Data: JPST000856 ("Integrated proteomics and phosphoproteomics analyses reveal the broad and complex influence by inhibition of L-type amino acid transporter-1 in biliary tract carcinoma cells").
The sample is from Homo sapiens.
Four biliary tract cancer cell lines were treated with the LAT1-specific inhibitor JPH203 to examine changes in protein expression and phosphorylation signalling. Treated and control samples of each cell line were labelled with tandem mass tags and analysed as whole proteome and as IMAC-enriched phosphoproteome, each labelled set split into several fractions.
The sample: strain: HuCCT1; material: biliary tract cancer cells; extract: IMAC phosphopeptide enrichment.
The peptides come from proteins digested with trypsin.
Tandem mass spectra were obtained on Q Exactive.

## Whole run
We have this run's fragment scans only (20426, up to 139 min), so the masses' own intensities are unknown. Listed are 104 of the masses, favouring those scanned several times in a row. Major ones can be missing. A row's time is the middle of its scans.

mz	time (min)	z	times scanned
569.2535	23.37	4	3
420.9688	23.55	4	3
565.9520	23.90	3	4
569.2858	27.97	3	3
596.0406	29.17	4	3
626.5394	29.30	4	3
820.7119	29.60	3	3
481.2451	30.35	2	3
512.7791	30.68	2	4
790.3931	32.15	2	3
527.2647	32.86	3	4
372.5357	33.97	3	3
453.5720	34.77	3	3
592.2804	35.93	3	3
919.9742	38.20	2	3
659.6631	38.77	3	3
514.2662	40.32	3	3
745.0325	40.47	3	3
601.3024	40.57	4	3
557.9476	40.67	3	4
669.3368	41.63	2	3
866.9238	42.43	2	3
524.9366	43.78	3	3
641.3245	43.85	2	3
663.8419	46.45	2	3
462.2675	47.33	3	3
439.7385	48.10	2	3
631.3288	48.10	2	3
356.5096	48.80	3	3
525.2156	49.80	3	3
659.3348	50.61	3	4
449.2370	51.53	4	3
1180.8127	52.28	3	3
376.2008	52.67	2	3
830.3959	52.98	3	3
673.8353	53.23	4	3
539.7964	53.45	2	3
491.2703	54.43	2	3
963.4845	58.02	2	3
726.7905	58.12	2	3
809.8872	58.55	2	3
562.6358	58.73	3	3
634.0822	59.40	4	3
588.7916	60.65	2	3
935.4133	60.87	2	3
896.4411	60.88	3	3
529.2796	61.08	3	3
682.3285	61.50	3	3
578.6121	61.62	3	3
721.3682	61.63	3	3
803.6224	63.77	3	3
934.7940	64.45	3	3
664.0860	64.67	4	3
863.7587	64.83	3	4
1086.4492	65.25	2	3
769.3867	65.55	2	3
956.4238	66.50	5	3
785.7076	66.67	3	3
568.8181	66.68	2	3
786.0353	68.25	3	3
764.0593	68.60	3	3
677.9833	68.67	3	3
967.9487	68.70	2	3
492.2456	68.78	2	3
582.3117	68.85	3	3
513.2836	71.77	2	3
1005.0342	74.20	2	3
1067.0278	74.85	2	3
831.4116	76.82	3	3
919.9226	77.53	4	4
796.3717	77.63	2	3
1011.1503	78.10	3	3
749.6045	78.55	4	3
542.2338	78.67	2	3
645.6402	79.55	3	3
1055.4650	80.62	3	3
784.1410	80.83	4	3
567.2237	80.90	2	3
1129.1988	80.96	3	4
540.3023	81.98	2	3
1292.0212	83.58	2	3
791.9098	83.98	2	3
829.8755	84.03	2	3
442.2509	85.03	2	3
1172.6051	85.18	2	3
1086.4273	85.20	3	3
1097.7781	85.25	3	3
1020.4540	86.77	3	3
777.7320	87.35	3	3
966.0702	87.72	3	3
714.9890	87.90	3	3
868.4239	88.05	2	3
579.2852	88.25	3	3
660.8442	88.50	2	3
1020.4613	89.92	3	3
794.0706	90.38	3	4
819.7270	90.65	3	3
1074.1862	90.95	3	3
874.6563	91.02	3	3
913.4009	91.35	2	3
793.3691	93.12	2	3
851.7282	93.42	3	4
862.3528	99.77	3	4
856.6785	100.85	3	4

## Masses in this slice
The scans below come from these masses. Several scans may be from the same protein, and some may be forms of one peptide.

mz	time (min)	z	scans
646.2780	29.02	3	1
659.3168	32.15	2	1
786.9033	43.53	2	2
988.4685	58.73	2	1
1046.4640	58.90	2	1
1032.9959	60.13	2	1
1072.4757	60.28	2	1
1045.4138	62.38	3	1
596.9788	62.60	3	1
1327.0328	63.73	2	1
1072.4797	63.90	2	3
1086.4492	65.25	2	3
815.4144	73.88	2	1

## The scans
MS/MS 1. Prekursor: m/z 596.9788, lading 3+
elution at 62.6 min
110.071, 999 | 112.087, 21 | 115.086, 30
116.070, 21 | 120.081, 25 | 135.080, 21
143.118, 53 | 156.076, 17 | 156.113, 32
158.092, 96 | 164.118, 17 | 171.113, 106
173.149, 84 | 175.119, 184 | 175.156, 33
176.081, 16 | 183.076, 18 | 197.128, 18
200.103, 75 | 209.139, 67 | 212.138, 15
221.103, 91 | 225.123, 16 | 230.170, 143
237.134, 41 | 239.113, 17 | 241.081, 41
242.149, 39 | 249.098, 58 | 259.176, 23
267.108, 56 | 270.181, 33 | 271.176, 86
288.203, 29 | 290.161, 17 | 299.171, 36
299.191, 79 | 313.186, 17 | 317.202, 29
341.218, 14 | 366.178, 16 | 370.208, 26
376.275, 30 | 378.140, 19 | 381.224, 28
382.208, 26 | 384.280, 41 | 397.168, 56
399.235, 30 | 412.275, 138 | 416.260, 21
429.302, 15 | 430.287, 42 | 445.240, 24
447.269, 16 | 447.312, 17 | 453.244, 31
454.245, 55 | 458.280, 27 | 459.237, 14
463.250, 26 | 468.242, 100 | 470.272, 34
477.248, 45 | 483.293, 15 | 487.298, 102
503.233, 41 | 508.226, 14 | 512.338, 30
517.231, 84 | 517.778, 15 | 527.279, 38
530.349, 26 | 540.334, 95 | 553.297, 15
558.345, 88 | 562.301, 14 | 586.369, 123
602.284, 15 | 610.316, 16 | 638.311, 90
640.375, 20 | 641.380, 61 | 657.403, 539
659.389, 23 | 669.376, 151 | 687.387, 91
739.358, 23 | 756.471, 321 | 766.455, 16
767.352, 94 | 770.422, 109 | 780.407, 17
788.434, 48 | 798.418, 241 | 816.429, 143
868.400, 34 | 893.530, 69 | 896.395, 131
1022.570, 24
Putative peptide: (tmt)-S(ph)LQEEHVAVAQLR, probability 0.99
From: Plectin (PLEC, Q15149)
Ion assignments: {"110.071": "immonium H", "112.087": "immonium R-NH3", "143.118": "int VA-CO", "158.092": "y1-NH3", "171.113": "int VA", "175.119": "y1", "200.103": "int AQ", "209.139": "int HV-CO", "230.170": "cleaved tag", "237.134": "int HV", "239.113": "int EH-CO", "242.149": "int LQ", "249.098": "int EH-H2O", "267.108": "int EH", "270.181": "int VAV", "271.176": "y2-NH3", "288.203": "y2", "299.171": "int VAQ", "313.186": "int AQL", "341.218": "int VAVA", "366.178": "int EHV", "370.208": "int AVAQ", "397.168": "b1", "399.235": "y3-NH3", "412.275": "b2-H3PO4", "416.260": "y3", "447.269": "y8++", "468.242": "b6-H3PO4++", "470.272": "y4-NH3", "487.298": "y4", "508.226": "b6-H2O++", "517.231": "b6++", "517.778": "b7-H3PO4++", "540.334": "b3-H3PO4", "553.297": "b8-H3PO4++", "586.369": "y5", "602.284": "b8++", "610.316": "a3", "638.311": "b3", "640.375": "y6-NH3", "657.403": "y6", "669.376": "b4-H3PO4", "739.358": "a4", "756.471": "y7", "767.352": "b4", "798.418": "b5-H3PO4", "868.400": "a5", "893.530": "y8", "896.395": "b5", "1022.570": "y9"}

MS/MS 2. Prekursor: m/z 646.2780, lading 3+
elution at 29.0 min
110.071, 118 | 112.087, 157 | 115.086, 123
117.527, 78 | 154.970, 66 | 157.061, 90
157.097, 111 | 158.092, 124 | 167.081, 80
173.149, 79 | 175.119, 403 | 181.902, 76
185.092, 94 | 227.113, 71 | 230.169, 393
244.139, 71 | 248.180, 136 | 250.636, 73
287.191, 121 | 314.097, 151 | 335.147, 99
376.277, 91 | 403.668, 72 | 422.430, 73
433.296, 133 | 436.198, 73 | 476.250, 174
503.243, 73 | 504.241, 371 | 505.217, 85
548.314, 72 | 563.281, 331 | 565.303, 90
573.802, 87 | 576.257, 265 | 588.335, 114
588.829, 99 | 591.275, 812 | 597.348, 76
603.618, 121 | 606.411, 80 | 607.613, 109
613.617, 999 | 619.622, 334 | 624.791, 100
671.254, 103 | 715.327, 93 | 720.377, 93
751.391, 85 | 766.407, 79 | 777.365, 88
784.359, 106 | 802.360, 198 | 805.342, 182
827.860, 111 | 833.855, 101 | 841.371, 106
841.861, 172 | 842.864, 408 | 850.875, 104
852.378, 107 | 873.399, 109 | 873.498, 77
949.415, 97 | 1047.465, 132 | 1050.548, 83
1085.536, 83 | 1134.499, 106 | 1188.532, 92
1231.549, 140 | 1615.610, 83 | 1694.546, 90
Putative peptide: (tmt)-GGC(cam)SPSSSASRAS(ph)TC(cam)R, probability 0.80; (tmt)-GGC(cam)SPSSSAS(ph)RASTC(cam)R, probability 0.05
Positional isomers that this scan does not fully resolve.
From: Gap junction beta-3 protein (GJB3, O75712)
Ion assignments (first sequence): {"112.087": "immonium R-NH3", "158.092": "y1-NH3", "175.119": "y1", "230.169": "cleaved tag", "287.191": "b1", "335.147": "y2", "436.198": "y3", "476.250": "a3", "504.241": "b3", "505.217": "y4-H3PO4", "563.281": "a4", "576.257": "y5-H3PO4", "591.275": "b4", "613.617": "p-H3PO4+++", "624.791": "y12-H3PO4++", "949.415": "b8"}

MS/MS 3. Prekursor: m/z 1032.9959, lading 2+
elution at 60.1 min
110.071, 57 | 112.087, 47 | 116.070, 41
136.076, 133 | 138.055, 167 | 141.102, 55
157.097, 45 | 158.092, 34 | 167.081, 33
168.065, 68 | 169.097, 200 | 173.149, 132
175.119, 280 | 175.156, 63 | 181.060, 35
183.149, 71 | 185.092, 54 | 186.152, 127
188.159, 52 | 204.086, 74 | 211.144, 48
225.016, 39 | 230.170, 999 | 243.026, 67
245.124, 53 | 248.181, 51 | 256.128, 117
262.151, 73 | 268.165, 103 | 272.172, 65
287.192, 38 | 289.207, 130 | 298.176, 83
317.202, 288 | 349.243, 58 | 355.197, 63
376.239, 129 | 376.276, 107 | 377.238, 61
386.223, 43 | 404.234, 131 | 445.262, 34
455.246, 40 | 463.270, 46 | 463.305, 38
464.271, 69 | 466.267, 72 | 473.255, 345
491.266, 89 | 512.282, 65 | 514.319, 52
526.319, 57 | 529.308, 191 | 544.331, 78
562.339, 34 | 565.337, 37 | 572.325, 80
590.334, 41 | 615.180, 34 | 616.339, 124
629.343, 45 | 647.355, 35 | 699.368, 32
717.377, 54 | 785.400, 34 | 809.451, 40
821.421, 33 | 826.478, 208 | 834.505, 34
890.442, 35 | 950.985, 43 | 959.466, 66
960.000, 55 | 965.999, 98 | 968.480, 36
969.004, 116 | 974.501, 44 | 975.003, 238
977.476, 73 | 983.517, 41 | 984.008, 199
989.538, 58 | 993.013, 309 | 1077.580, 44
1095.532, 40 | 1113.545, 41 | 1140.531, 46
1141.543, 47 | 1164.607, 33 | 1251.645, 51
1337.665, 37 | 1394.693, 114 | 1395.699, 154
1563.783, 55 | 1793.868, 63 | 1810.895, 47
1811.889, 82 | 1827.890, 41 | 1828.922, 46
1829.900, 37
Putative peptide: (tmt)-SSSVGSSS(ph)SYPISPAVSR via the M+1 peak, probability 0.40; (tmt)-SSSVGSSSS(ph)YPISPAVSR via the M+1 peak, probability 0.35; (tmt)-SSSVGS(ph)SSSYPISPAVSR via the M+1 peak, probability 0.15
Positional isomers that this scan does not fully resolve.
From: Plectin (PLEC, Q15149)
Ion assignments (first sequence): {"112.087": "immonium R-NH3", "136.076": "immonium Y", "158.092": "y1-NH3", "175.119": "y1", "230.170": "cleaved tag", "245.124": "y2-NH3", "256.128": "int SPA", "262.151": "y2", "268.165": "int PAV", "289.207": "a1", "298.176": "int PIS", "317.202": "b1", "355.197": "int SPAV", "376.239": "a2", "386.223": "b2-H2O", "404.234": "b2", "463.270": "a3", "466.267": "int PISPA", "473.255": "b3-H2O", "491.266": "b3", "512.282": "y5-NH3", "529.308": "y5", "562.339": "a4", "565.337": "int PISPAV", "572.325": "b4-H2O", "590.334": "b4", "616.339": "y6", "629.343": "b5-H2O", "647.355": "b5", "809.451": "y8-NH3", "821.421": "b7", "826.478": "y8", "890.442": "b8-H3PO4", "977.476": "b9-H3PO4", "989.538": "y9", "1140.531": "b10-H3PO4", "1141.543": "b10-H3PO4 isotope"}

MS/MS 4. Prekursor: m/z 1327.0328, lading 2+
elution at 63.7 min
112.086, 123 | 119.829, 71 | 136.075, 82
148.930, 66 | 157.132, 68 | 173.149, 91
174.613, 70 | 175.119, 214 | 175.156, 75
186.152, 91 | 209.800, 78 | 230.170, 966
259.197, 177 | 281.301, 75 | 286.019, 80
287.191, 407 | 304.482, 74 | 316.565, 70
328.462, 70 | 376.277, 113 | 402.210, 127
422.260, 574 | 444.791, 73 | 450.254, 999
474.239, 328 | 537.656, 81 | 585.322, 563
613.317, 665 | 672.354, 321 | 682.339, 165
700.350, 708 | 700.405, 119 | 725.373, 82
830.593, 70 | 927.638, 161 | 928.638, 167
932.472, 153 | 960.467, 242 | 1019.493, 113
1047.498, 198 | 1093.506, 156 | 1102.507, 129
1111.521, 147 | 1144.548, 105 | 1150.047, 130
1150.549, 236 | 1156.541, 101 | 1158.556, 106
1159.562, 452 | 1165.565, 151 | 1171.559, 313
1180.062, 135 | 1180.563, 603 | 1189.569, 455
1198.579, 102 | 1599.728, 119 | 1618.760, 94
Putative peptide: (tmt)-GYYSPYSVSGS(ph)GS(ph)TAGSRTGS(ph)R, probability 0.15; (tmt)-GYYSPYSVS(ph)GSGS(ph)TAGSRTGS(ph)R, probability 0.15; (tmt)-GYYSPYSVS(ph)GS(ph)GSTAGSRTGS(ph)R, probability 0.15; (tmt)-GYYSPYSVSGS(ph)GS(ph)TAGSRT(ph)GSR, probability 0.10
Positional isomers that this scan does not fully resolve.
From: Plectin (PLEC, Q15149), if the peptide is right
Ion assignments (first sequence): {"112.086": "immonium R-NH3", "136.075": "immonium Y", "175.119": "y1", "230.170": "cleaved tag", "259.197": "a1", "287.191": "b1", "402.210": "y4-H3PO4", "422.260": "a2", "450.254": "b2", "585.322": "a3", "613.317": "b3", "672.354": "a4", "682.339": "b4-H2O", "700.350": "b4", "932.472": "a6", "960.467": "b6", "1047.498": "b7"}

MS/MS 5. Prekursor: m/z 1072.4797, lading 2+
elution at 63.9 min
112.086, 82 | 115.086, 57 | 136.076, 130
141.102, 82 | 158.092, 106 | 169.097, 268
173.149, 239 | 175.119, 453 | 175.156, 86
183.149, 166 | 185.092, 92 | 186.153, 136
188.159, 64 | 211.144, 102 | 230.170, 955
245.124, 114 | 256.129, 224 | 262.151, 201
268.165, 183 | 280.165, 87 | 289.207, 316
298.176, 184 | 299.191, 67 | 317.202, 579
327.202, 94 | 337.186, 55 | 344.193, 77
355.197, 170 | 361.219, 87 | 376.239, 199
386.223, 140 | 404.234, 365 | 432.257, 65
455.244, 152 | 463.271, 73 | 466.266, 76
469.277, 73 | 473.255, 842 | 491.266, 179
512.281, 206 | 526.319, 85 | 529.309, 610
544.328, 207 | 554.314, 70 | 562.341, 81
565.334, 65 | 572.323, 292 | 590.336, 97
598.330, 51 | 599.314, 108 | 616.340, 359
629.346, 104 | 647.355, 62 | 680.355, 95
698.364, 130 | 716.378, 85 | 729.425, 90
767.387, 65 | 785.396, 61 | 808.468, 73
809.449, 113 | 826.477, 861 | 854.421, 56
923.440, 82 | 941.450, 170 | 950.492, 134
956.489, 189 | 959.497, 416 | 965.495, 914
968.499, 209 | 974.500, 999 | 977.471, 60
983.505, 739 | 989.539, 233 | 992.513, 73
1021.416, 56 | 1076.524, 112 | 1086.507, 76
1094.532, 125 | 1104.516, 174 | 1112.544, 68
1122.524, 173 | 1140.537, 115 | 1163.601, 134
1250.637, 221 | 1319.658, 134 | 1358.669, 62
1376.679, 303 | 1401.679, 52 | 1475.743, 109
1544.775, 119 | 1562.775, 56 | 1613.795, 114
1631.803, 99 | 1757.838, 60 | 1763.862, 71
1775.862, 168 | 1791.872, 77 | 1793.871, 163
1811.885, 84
Putative peptide: (tmt)-SSSVGS(ph)S(ph)SSYPISPAVSR, probability 0.45; (tmt)-SSS(ph)VGS(ph)SSSYPISPAVSR, probability 0.20; (tmt)-SSS(ph)VGSS(ph)SSYPISPAVSR, probability 0.15
Positional isomers that this scan does not fully resolve.
From: Plectin (PLEC, Q15149), if the peptide is right
Ion assignments (first sequence): {"112.086": "immonium R-NH3", "136.076": "immonium Y", "158.092": "y1-NH3", "175.119": "y1", "230.170": "cleaved tag", "245.124": "y2-NH3", "256.129": "int SPA", "262.151": "y2", "268.165": "int PAV", "280.165": "int PIS-H2O", "289.207": "a1", "298.176": "int PIS", "317.202": "b1", "344.193": "y3-NH3", "355.197": "int SPAV", "361.219": "y3", "376.239": "a2", "386.223": "b2-H2O", "404.234": "b2", "432.257": "y4", "463.271": "a3", "466.266": "int PISPA", "473.255": "b3-H2O", "491.266": "b3", "512.281": "y5-NH3", "529.309": "y5", "562.341": "a4", "565.334": "int PISPAV", "572.323": "b4-H2O", "590.336": "b4", "598.330": "y6-H2O", "599.314": "y6-NH3", "616.340": "y6", "629.346": "b5-H2O", "647.355": "b5", "716.378": "b6-H3PO4", "729.425": "y7", "808.468": "y8-H2O", "809.449": "y8-NH3", "826.477": "y8", "989.539": "y9", "1163.601": "y11"}

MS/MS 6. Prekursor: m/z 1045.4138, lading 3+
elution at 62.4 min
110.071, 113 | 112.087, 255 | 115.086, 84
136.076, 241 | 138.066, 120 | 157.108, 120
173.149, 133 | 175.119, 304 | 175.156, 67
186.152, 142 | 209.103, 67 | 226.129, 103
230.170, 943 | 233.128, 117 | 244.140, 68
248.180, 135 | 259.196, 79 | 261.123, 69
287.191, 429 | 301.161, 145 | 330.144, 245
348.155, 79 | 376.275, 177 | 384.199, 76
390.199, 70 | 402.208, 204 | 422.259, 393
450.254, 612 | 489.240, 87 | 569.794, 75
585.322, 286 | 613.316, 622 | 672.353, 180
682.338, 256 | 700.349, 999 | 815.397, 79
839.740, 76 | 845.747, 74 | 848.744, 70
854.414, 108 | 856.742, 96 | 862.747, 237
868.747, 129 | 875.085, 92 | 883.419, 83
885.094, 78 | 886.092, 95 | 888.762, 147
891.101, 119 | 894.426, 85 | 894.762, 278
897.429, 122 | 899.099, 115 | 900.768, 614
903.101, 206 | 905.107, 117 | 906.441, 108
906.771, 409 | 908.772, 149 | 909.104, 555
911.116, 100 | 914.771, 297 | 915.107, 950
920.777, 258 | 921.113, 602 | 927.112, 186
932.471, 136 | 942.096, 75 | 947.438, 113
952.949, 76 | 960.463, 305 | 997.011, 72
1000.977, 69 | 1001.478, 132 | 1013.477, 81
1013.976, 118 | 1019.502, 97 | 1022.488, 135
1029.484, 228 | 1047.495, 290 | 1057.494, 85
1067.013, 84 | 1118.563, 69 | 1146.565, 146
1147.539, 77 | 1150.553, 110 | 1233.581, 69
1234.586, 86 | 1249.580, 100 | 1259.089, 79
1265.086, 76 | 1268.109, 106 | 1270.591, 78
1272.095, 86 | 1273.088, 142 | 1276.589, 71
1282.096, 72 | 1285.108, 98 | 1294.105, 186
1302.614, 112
Putative peptide: (tmt)-GYYSPYSVSGS(ph)GS(ph)TAGSRT(ph)GSRTGS(ph)R, probability 0.30; (tmt)-GYYSPYSVSGS(ph)GS(ph)T(ph)AGSRTGSRTGS(ph)R, probability 0.25; (tmt)-GYYSPYSVSGS(ph)GST(ph)AGSRT(ph)GSRTGS(ph)R, probability 0.20; (tmt)-GYYSPYSVSGSGS(ph)T(ph)AGSRT(ph)GSRTGS(ph)R, probability 0.10
Positional isomers that this scan does not fully resolve.
From: Plectin (PLEC, Q15149)
Ion assignments (first sequence): {"112.087": "immonium R-NH3", "136.076": "immonium Y", "157.108": "y1-H2O", "175.119": "y1", "230.170": "cleaved tag", "244.140": "y2-H3PO4", "259.196": "a1", "287.191": "b1", "301.161": "y3-H3PO4", "330.144": "int YSP-H2O", "348.155": "int YSP", "402.208": "y4-H3PO4", "422.259": "a2", "450.254": "b2", "585.322": "a3", "613.316": "b3", "672.353": "a4", "682.338": "b4-H2O", "700.349": "b4", "932.471": "a6", "960.463": "b6", "1019.502": "a7", "1029.484": "b7-H2O", "1047.495": "b7", "1118.563": "a8", "1146.565": "b8"}

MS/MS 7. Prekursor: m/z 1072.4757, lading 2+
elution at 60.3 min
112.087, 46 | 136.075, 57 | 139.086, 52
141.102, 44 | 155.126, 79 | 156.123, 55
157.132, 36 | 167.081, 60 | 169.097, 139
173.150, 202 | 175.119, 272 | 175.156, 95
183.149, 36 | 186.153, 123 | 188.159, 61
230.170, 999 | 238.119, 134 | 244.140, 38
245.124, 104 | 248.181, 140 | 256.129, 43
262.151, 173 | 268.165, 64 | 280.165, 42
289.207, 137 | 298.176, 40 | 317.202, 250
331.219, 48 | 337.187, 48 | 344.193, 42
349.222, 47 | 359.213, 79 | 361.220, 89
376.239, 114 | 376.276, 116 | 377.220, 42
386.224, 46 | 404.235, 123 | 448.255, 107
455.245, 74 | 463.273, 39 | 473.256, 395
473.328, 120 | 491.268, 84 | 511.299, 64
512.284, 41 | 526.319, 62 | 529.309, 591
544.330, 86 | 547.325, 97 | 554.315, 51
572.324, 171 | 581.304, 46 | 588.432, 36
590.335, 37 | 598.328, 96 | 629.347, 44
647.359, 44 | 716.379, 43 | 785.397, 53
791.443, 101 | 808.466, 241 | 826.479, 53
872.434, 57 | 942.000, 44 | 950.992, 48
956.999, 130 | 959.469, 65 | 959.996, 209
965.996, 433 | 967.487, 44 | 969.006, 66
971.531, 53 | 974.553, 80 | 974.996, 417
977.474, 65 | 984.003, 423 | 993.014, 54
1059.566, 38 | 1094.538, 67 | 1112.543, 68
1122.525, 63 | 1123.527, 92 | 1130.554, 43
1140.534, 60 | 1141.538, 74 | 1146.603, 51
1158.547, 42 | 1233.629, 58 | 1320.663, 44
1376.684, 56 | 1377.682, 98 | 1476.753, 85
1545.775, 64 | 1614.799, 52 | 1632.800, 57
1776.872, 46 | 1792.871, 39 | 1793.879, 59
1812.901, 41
Putative peptide: (tmt)-SSSVGS(ph)SSSYPIS(ph)PAVSR, probability 0.65; (tmt)-SSSVGSS(ph)SSYPIS(ph)PAVSR, probability 0.15; (tmt)-SSSVGSSS(ph)SYPIS(ph)PAVSR, probability 0.10; (tmt)-SSSVGSSSS(ph)YPIS(ph)PAVSR, probability 0.10
Positional isomers that this scan does not fully resolve.
From: Plectin (PLEC, Q15149)
Ion assignments (first sequence): {"112.087": "immonium R-NH3", "136.075": "immonium Y", "175.119": "y1", "230.170": "cleaved tag", "244.140": "y2-H2O", "245.124": "y2-NH3", "262.151": "y2", "268.165": "int PAV", "289.207": "a1", "317.202": "b1", "344.193": "y3-NH3", "361.220": "y3", "376.239": "a2", "386.224": "b2-H2O", "404.235": "b2", "463.273": "a3", "473.256": "b3-H2O", "491.268": "b3", "511.299": "y5-H2O", "512.284": "y5-NH3", "529.309": "y5", "572.324": "b4-H2O", "590.335": "b4", "598.328": "y6-H3PO4", "629.347": "b5-H2O", "647.359": "b5", "716.379": "b6-H3PO4", "808.466": "y8-H3PO4", "971.531": "y9-H3PO4", "977.474": "b9-H3PO4", "1140.534": "b10-H3PO4", "1141.538": "b10-H3PO4 isotope"}

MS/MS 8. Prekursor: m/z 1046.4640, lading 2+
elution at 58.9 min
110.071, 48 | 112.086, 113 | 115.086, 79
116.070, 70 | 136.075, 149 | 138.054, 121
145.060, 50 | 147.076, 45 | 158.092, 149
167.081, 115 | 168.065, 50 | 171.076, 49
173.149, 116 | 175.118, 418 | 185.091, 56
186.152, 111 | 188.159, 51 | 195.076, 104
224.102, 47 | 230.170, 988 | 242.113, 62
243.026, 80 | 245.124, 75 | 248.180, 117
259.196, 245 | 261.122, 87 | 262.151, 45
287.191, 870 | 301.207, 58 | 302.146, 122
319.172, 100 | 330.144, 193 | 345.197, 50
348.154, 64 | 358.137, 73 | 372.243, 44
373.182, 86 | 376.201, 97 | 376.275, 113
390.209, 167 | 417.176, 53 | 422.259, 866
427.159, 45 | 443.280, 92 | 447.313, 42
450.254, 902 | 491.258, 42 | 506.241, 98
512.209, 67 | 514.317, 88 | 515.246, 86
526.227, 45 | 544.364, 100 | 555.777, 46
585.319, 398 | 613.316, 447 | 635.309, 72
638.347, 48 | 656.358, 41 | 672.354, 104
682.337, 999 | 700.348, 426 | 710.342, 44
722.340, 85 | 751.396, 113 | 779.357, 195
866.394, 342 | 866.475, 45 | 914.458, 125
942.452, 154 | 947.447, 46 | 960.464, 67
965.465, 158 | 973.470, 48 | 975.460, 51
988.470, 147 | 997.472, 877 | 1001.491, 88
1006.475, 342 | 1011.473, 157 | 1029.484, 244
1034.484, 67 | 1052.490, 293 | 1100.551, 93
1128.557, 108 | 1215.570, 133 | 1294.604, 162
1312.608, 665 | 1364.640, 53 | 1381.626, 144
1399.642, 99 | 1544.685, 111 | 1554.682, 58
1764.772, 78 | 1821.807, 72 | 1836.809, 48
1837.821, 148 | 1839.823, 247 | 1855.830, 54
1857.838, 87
Putative peptide: (tmt)-GYYS(ph)PYSVSGSGSTAGSR, probability 0.60; (tmt)-GYYSPYS(ph)VSGSGSTAGSR, probability 0.40
Positional isomers that this scan does not fully resolve.
From: Plectin (PLEC, Q15149)
Ion assignments (first sequence): {"112.086": "immonium R-NH3", "136.075": "immonium Y", "145.060": "int SG", "158.092": "y1-NH3", "175.118": "y1", "230.170": "cleaved tag", "245.124": "y2-NH3", "259.196": "a1", "261.122": "int PY", "262.151": "y2", "287.191": "b1", "302.146": "y3-NH3", "319.172": "y3", "330.144": "int PYS-H2O", "348.154": "int PYS", "373.182": "y4-NH3", "390.209": "y4", "422.259": "a2", "450.254": "b2", "491.258": "y5", "585.319": "a3", "613.316": "b3", "635.309": "y7", "682.337": "b4-H3PO4", "722.340": "y8", "779.357": "y9", "866.394": "y10", "942.452": "b6-H3PO4", "947.447": "y11-H2O", "965.465": "y11", "997.472": "p-H3PO4++", "1029.484": "b7-H3PO4", "1034.484": "y12-H2O", "1052.490": "y12", "1128.557": "b8-H3PO4", "1294.604": "y14-H2O", "1312.608": "y14", "1381.626": "y15-H3PO4", "1544.685": "y16-H3PO4"}

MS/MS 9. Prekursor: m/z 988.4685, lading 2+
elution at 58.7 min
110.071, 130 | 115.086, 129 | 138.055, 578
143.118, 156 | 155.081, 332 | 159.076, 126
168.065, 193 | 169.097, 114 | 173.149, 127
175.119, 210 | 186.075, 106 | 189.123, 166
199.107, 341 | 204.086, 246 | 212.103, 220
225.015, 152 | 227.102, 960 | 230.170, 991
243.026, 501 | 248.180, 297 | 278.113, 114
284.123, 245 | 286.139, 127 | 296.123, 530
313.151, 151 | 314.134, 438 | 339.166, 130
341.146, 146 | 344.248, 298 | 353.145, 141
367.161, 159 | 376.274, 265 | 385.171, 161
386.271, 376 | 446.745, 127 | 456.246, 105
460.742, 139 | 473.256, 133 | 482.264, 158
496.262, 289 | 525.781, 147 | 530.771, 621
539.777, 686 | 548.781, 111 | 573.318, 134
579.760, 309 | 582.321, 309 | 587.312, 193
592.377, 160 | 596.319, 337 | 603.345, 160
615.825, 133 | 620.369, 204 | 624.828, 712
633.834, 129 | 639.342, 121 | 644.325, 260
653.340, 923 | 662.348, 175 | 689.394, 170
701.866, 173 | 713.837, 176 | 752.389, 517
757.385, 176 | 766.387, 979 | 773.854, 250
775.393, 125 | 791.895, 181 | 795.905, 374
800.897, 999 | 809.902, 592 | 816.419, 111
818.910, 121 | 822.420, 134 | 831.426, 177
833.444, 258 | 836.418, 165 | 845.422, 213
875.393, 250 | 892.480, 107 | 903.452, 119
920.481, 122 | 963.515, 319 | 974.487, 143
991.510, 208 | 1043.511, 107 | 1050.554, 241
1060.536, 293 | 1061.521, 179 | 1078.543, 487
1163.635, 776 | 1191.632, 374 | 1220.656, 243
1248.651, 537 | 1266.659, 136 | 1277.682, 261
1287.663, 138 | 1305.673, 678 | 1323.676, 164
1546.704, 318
Putative peptide: (tmt)-RYASGS(ph)SASLGGPESAVA, probability 0.35; (tmt)-RYASGSS(ph)ASLGGPESAVA, probability 0.35; (tmt)-RYAS(ph)GSSASLGGPESAVA, probability 0.25
Positional isomers that this scan does not fully resolve.
From: Plectin (PLEC, Q15149)
Ion assignments (first sequence): {"189.123": "y2", "212.103": "int GGP", "230.170": "cleaved tag", "284.123": "int GPE", "296.123": "int PES-H2O", "314.134": "int PES", "341.146": "int GGPE", "385.171": "int PESA", "386.271": "b1", "539.777": "b9-H3PO4++", "579.760": "b9-H2O++", "592.377": "a3", "596.319": "b10-H3PO4++", "603.345": "b3-NH3", "620.369": "b3", "624.828": "b11-H3PO4++", "653.340": "b12-H3PO4++", "689.394": "b4-H2O", "701.866": "b13-H3PO4++", "766.387": "b14-H3PO4++", "809.902": "b15-H3PO4++", "833.444": "b6-H3PO4", "845.422": "b16-H3PO4++", "920.481": "b7-H3PO4", "991.510": "b8-H3PO4", "1078.543": "b9-H3PO4", "1191.632": "b10-H3PO4", "1248.651": "b11-H3PO4", "1305.673": "b12-H3PO4"}

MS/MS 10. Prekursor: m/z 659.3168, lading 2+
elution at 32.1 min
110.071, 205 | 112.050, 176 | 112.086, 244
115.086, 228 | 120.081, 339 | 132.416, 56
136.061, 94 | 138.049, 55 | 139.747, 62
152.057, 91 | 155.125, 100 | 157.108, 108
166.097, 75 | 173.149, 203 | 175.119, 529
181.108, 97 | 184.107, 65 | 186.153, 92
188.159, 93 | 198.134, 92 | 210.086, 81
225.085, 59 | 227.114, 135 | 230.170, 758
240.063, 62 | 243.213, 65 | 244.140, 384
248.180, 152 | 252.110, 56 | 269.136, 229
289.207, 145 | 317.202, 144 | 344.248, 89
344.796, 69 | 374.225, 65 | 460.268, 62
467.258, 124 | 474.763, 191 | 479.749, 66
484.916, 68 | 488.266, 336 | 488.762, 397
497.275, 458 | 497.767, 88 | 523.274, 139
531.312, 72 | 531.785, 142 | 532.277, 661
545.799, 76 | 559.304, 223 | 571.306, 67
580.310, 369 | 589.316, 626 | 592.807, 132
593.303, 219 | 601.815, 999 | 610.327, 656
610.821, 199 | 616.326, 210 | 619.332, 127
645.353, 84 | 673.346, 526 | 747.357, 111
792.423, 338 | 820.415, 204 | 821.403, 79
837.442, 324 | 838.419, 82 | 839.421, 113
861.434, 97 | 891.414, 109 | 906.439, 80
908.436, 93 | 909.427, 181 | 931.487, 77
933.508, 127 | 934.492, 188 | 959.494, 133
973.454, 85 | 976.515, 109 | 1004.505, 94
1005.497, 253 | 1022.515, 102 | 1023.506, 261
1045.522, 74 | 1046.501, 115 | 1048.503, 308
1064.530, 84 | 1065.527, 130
Putative peptide: (tmt)-SGNAGGFRS(ph)R, probability 0.99
From: Plectin (PLEC, Q15149)
Ion assignments: {"112.086": "immonium R-NH3", "120.081": "immonium F", "157.108": "y1-H2O", "175.119": "y1", "230.170": "cleaved tag", "244.140": "y2-H3PO4", "289.207": "a1", "317.202": "b1", "374.225": "b2", "460.268": "a3", "488.266": "b3", "488.762": "b8++", "523.274": "b9-H3PO4++", "531.312": "a4", "559.304": "b4", "610.327": "p-H3PO4++", "616.326": "b5", "645.353": "a6", "673.346": "b6", "792.423": "a7", "820.415": "b7", "959.494": "b8-NH3", "976.515": "b8"}

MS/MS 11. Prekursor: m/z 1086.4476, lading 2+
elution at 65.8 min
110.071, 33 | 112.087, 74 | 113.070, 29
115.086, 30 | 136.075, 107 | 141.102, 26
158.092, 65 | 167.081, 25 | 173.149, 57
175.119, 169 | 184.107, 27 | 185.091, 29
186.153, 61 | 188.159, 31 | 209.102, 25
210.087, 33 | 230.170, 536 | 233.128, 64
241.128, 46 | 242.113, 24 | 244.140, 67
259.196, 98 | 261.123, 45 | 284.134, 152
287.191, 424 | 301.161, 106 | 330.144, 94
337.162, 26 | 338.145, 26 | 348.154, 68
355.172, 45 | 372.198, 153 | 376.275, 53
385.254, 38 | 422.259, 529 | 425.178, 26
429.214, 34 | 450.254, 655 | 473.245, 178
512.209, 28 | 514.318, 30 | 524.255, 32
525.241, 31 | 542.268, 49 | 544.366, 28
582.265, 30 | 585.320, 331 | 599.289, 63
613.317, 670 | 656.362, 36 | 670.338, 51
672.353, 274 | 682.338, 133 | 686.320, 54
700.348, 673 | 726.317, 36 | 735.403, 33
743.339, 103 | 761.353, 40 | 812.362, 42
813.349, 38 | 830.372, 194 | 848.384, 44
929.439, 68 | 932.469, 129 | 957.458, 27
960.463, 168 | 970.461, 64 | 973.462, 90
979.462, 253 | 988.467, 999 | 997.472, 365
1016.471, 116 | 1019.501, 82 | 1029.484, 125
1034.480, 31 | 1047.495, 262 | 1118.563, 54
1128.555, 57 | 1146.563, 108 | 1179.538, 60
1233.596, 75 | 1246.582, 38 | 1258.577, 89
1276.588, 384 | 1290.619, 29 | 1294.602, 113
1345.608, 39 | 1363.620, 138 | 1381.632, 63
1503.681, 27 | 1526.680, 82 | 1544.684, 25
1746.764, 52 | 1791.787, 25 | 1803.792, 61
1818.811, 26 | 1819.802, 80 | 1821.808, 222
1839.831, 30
Putative peptide: (tmt)-GYYSPYSVSGS(ph)GSTAGS(ph)R, probability 0.45; (tmt)-GYYSPYSVSGSGS(ph)TAGS(ph)R, probability 0.40; (tmt)-GYYSPYSVS(ph)GSGSTAGS(ph)R, probability 0.15
Positional isomers that this scan does not fully resolve.
From: Plectin (PLEC, Q15149)
Ion assignments (first sequence): {"112.087": "immonium R-NH3", "136.075": "immonium Y", "158.092": "y1-NH3", "167.081": "int SP-H2O", "175.119": "y1", "185.091": "int SP", "230.170": "cleaved tag", "233.128": "int PY-CO", "244.140": "y2-H3PO4", "259.196": "a1", "261.123": "int PY", "287.191": "b1", "301.161": "y3-H3PO4", "330.144": "int YSP-H2O", "348.154": "int YSP", "372.198": "y4-H3PO4", "422.259": "a2", "450.254": "b2", "473.245": "y5-H3PO4", "585.320": "a3", "613.317": "b3", "672.353": "a4", "682.338": "b4-H2O", "700.348": "b4", "932.469": "a6", "960.463": "b6", "1019.501": "a7", "1029.484": "b7-H2O", "1047.495": "b7", "1118.563": "a8", "1128.555": "b8-H2O", "1146.563": "b8", "1233.596": "b9", "1290.619": "b10", "1503.681": "b13-H3PO4"}

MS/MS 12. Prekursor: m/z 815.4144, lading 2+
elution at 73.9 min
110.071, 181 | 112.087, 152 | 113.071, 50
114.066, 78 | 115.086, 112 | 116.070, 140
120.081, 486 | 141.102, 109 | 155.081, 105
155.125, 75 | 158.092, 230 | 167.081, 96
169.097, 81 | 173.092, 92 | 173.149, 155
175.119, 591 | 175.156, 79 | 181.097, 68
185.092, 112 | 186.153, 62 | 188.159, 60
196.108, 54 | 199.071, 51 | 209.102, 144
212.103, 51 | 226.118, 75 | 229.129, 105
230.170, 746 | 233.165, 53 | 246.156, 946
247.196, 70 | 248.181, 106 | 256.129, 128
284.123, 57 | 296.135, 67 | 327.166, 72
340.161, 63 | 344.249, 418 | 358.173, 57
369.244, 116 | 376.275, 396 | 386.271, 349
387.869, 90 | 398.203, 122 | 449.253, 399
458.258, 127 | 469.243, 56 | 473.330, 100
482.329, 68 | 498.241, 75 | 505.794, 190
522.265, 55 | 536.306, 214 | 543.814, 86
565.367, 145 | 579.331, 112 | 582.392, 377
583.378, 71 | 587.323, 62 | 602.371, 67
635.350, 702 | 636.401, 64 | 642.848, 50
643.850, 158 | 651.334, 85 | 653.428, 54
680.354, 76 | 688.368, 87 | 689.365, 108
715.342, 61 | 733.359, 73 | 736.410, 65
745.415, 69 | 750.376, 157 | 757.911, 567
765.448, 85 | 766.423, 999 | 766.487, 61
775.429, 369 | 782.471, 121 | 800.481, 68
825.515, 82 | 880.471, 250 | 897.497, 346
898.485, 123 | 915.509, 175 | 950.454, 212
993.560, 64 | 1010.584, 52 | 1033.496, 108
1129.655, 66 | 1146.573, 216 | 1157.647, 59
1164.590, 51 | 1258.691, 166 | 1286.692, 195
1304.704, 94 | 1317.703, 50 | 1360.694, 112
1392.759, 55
Putative peptide: (tmt)-RLT(ph)AEDLFEAR, probability 0.99
From: Plectin (PLEC, Q15149)
Ion assignments: {"112.087": "immonium R-NH3", "120.081": "immonium F", "158.092": "y1-NH3", "175.119": "y1", "229.129": "y2-NH3", "230.170": "cleaved tag", "246.156": "y2", "358.173": "y3-NH3", "386.271": "b1", "449.253": "b6-H3PO4++", "482.329": "b2-NH3", "498.241": "b6++", "505.794": "b7-H3PO4++", "522.265": "y4", "579.331": "b8-H3PO4++", "582.392": "b3-H3PO4", "635.350": "y5", "643.850": "b9-H3PO4++", "653.428": "b4-H3PO4", "750.376": "y6", "766.423": "p-H3PO4++", "782.471": "b5-H3PO4", "897.497": "b6-H3PO4", "950.454": "y8", "1010.584": "b7-H3PO4", "1033.496": "y9-H3PO4", "1146.573": "y10-H3PO4", "1157.647": "b8-H3PO4", "1286.692": "b9-H3PO4"}

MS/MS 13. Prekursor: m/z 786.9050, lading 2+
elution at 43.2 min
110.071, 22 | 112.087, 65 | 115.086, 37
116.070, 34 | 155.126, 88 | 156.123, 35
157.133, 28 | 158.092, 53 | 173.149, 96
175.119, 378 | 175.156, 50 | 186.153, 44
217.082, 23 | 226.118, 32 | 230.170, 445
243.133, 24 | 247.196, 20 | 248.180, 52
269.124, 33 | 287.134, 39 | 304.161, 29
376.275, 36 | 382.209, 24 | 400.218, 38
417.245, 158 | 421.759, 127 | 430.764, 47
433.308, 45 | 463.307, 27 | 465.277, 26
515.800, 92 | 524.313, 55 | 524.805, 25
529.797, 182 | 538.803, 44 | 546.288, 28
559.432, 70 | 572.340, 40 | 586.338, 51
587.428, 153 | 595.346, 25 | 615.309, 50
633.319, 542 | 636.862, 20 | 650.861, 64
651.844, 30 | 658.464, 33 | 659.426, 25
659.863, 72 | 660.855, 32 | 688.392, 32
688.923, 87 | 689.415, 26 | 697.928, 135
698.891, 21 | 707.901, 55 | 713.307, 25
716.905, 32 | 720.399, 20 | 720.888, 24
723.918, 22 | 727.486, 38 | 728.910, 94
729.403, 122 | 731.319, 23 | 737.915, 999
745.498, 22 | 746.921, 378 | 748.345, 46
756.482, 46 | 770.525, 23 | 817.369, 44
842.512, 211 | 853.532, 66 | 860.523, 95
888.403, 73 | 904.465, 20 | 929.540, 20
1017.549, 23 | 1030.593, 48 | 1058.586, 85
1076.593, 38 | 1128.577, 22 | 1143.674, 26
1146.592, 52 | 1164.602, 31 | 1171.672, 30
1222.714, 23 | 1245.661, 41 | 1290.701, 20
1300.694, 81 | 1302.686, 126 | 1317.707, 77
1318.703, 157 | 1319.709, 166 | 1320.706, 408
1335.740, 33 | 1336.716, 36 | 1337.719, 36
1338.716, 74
Putative peptide: (tmt)-K(tmt)AS(ph)DSELER, probability 0.98
From: Plectin (PLEC, Q15149)
Ion assignments: {"112.087": "immonium R-NH3", "158.092": "y1-NH3", "175.119": "y1", "217.082": "int SE", "230.170": "cleaved tag", "243.133": "int EL", "287.134": "y2-NH3", "304.161": "y2", "400.218": "y3-NH3", "417.245": "y3", "421.759": "b4-H3PO4++", "465.277": "b5-H3PO4++", "529.797": "b6-H3PO4++", "546.288": "y4", "559.432": "a1", "586.338": "b7-H3PO4++", "587.428": "b1", "615.309": "y5-H2O", "633.319": "y5", "650.861": "b8-H3PO4++", "658.464": "b2", "727.486": "b3-H3PO4", "731.319": "y6-NH3", "737.915": "p-H3PO4++", "748.345": "y6", "817.369": "y7-H3PO4", "842.512": "b4-H3PO4", "888.403": "y8-H3PO4", "929.540": "b5-H3PO4", "1058.586": "b6-H3PO4", "1171.672": "b7-H3PO4"}

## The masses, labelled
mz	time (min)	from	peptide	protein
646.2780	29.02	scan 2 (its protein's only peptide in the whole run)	(tmt)-GGC(cam)SPSSSASRAS(ph)TC(cam)R (site uncertain)	GJB3 (rests on one peptide)
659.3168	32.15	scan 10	(tmt)-SGNAGGFRS(ph)R	PLEC
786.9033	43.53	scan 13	(tmt)-K(tmt)AS(ph)DSELER	PLEC
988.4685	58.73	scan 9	(tmt)-RYASGS(ph)SASLGGPESAVA (site uncertain)	PLEC
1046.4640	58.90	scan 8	(tmt)-GYYS(ph)PYSVSGSGSTAGSR (site uncertain)	PLEC
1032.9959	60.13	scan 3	(tmt)-SSSVGSSS(ph)SYPISPAVSR via the M+1 peak (site uncertain)	PLEC
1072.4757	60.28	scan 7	(tmt)-SSSVGS(ph)SSSYPIS(ph)PAVSR (site uncertain)	PLEC
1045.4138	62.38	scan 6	(tmt)-GYYSPYSVSGS(ph)GS(ph)TAGSRT(ph)GSRTGS(ph)R (site uncertain)	PLEC
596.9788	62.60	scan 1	(tmt)-S(ph)LQEEHVAVAQLR	PLEC
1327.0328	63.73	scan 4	(tmt)-GYYSPYSVSGS(ph)GS(ph)TAGSRTGS(ph)R (only a guess)	PLEC, if the peptide is right
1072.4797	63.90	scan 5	(tmt)-SSSVGS(ph)S(ph)SSYPISPAVSR (only a guess)	PLEC, if the peptide is right
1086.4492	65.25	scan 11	(tmt)-GYYSPYSVSGS(ph)GSTAGS(ph)R (site uncertain)	PLEC
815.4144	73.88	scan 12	(tmt)-RLT(ph)AEDLFEAR	PLEC

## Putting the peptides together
- Scans 1, 3, 6, 7, 8, 9, 10, 11, 12 and 13: 8 peptides of Plectin (PLEC, Q15149). These scans cover residues 1732-1744, 2037-2045, 3783-3793, 4374-4401, 4610-4635 and 4667-4684 of its 4684 residues. Scans 4 and 5 may belong here too.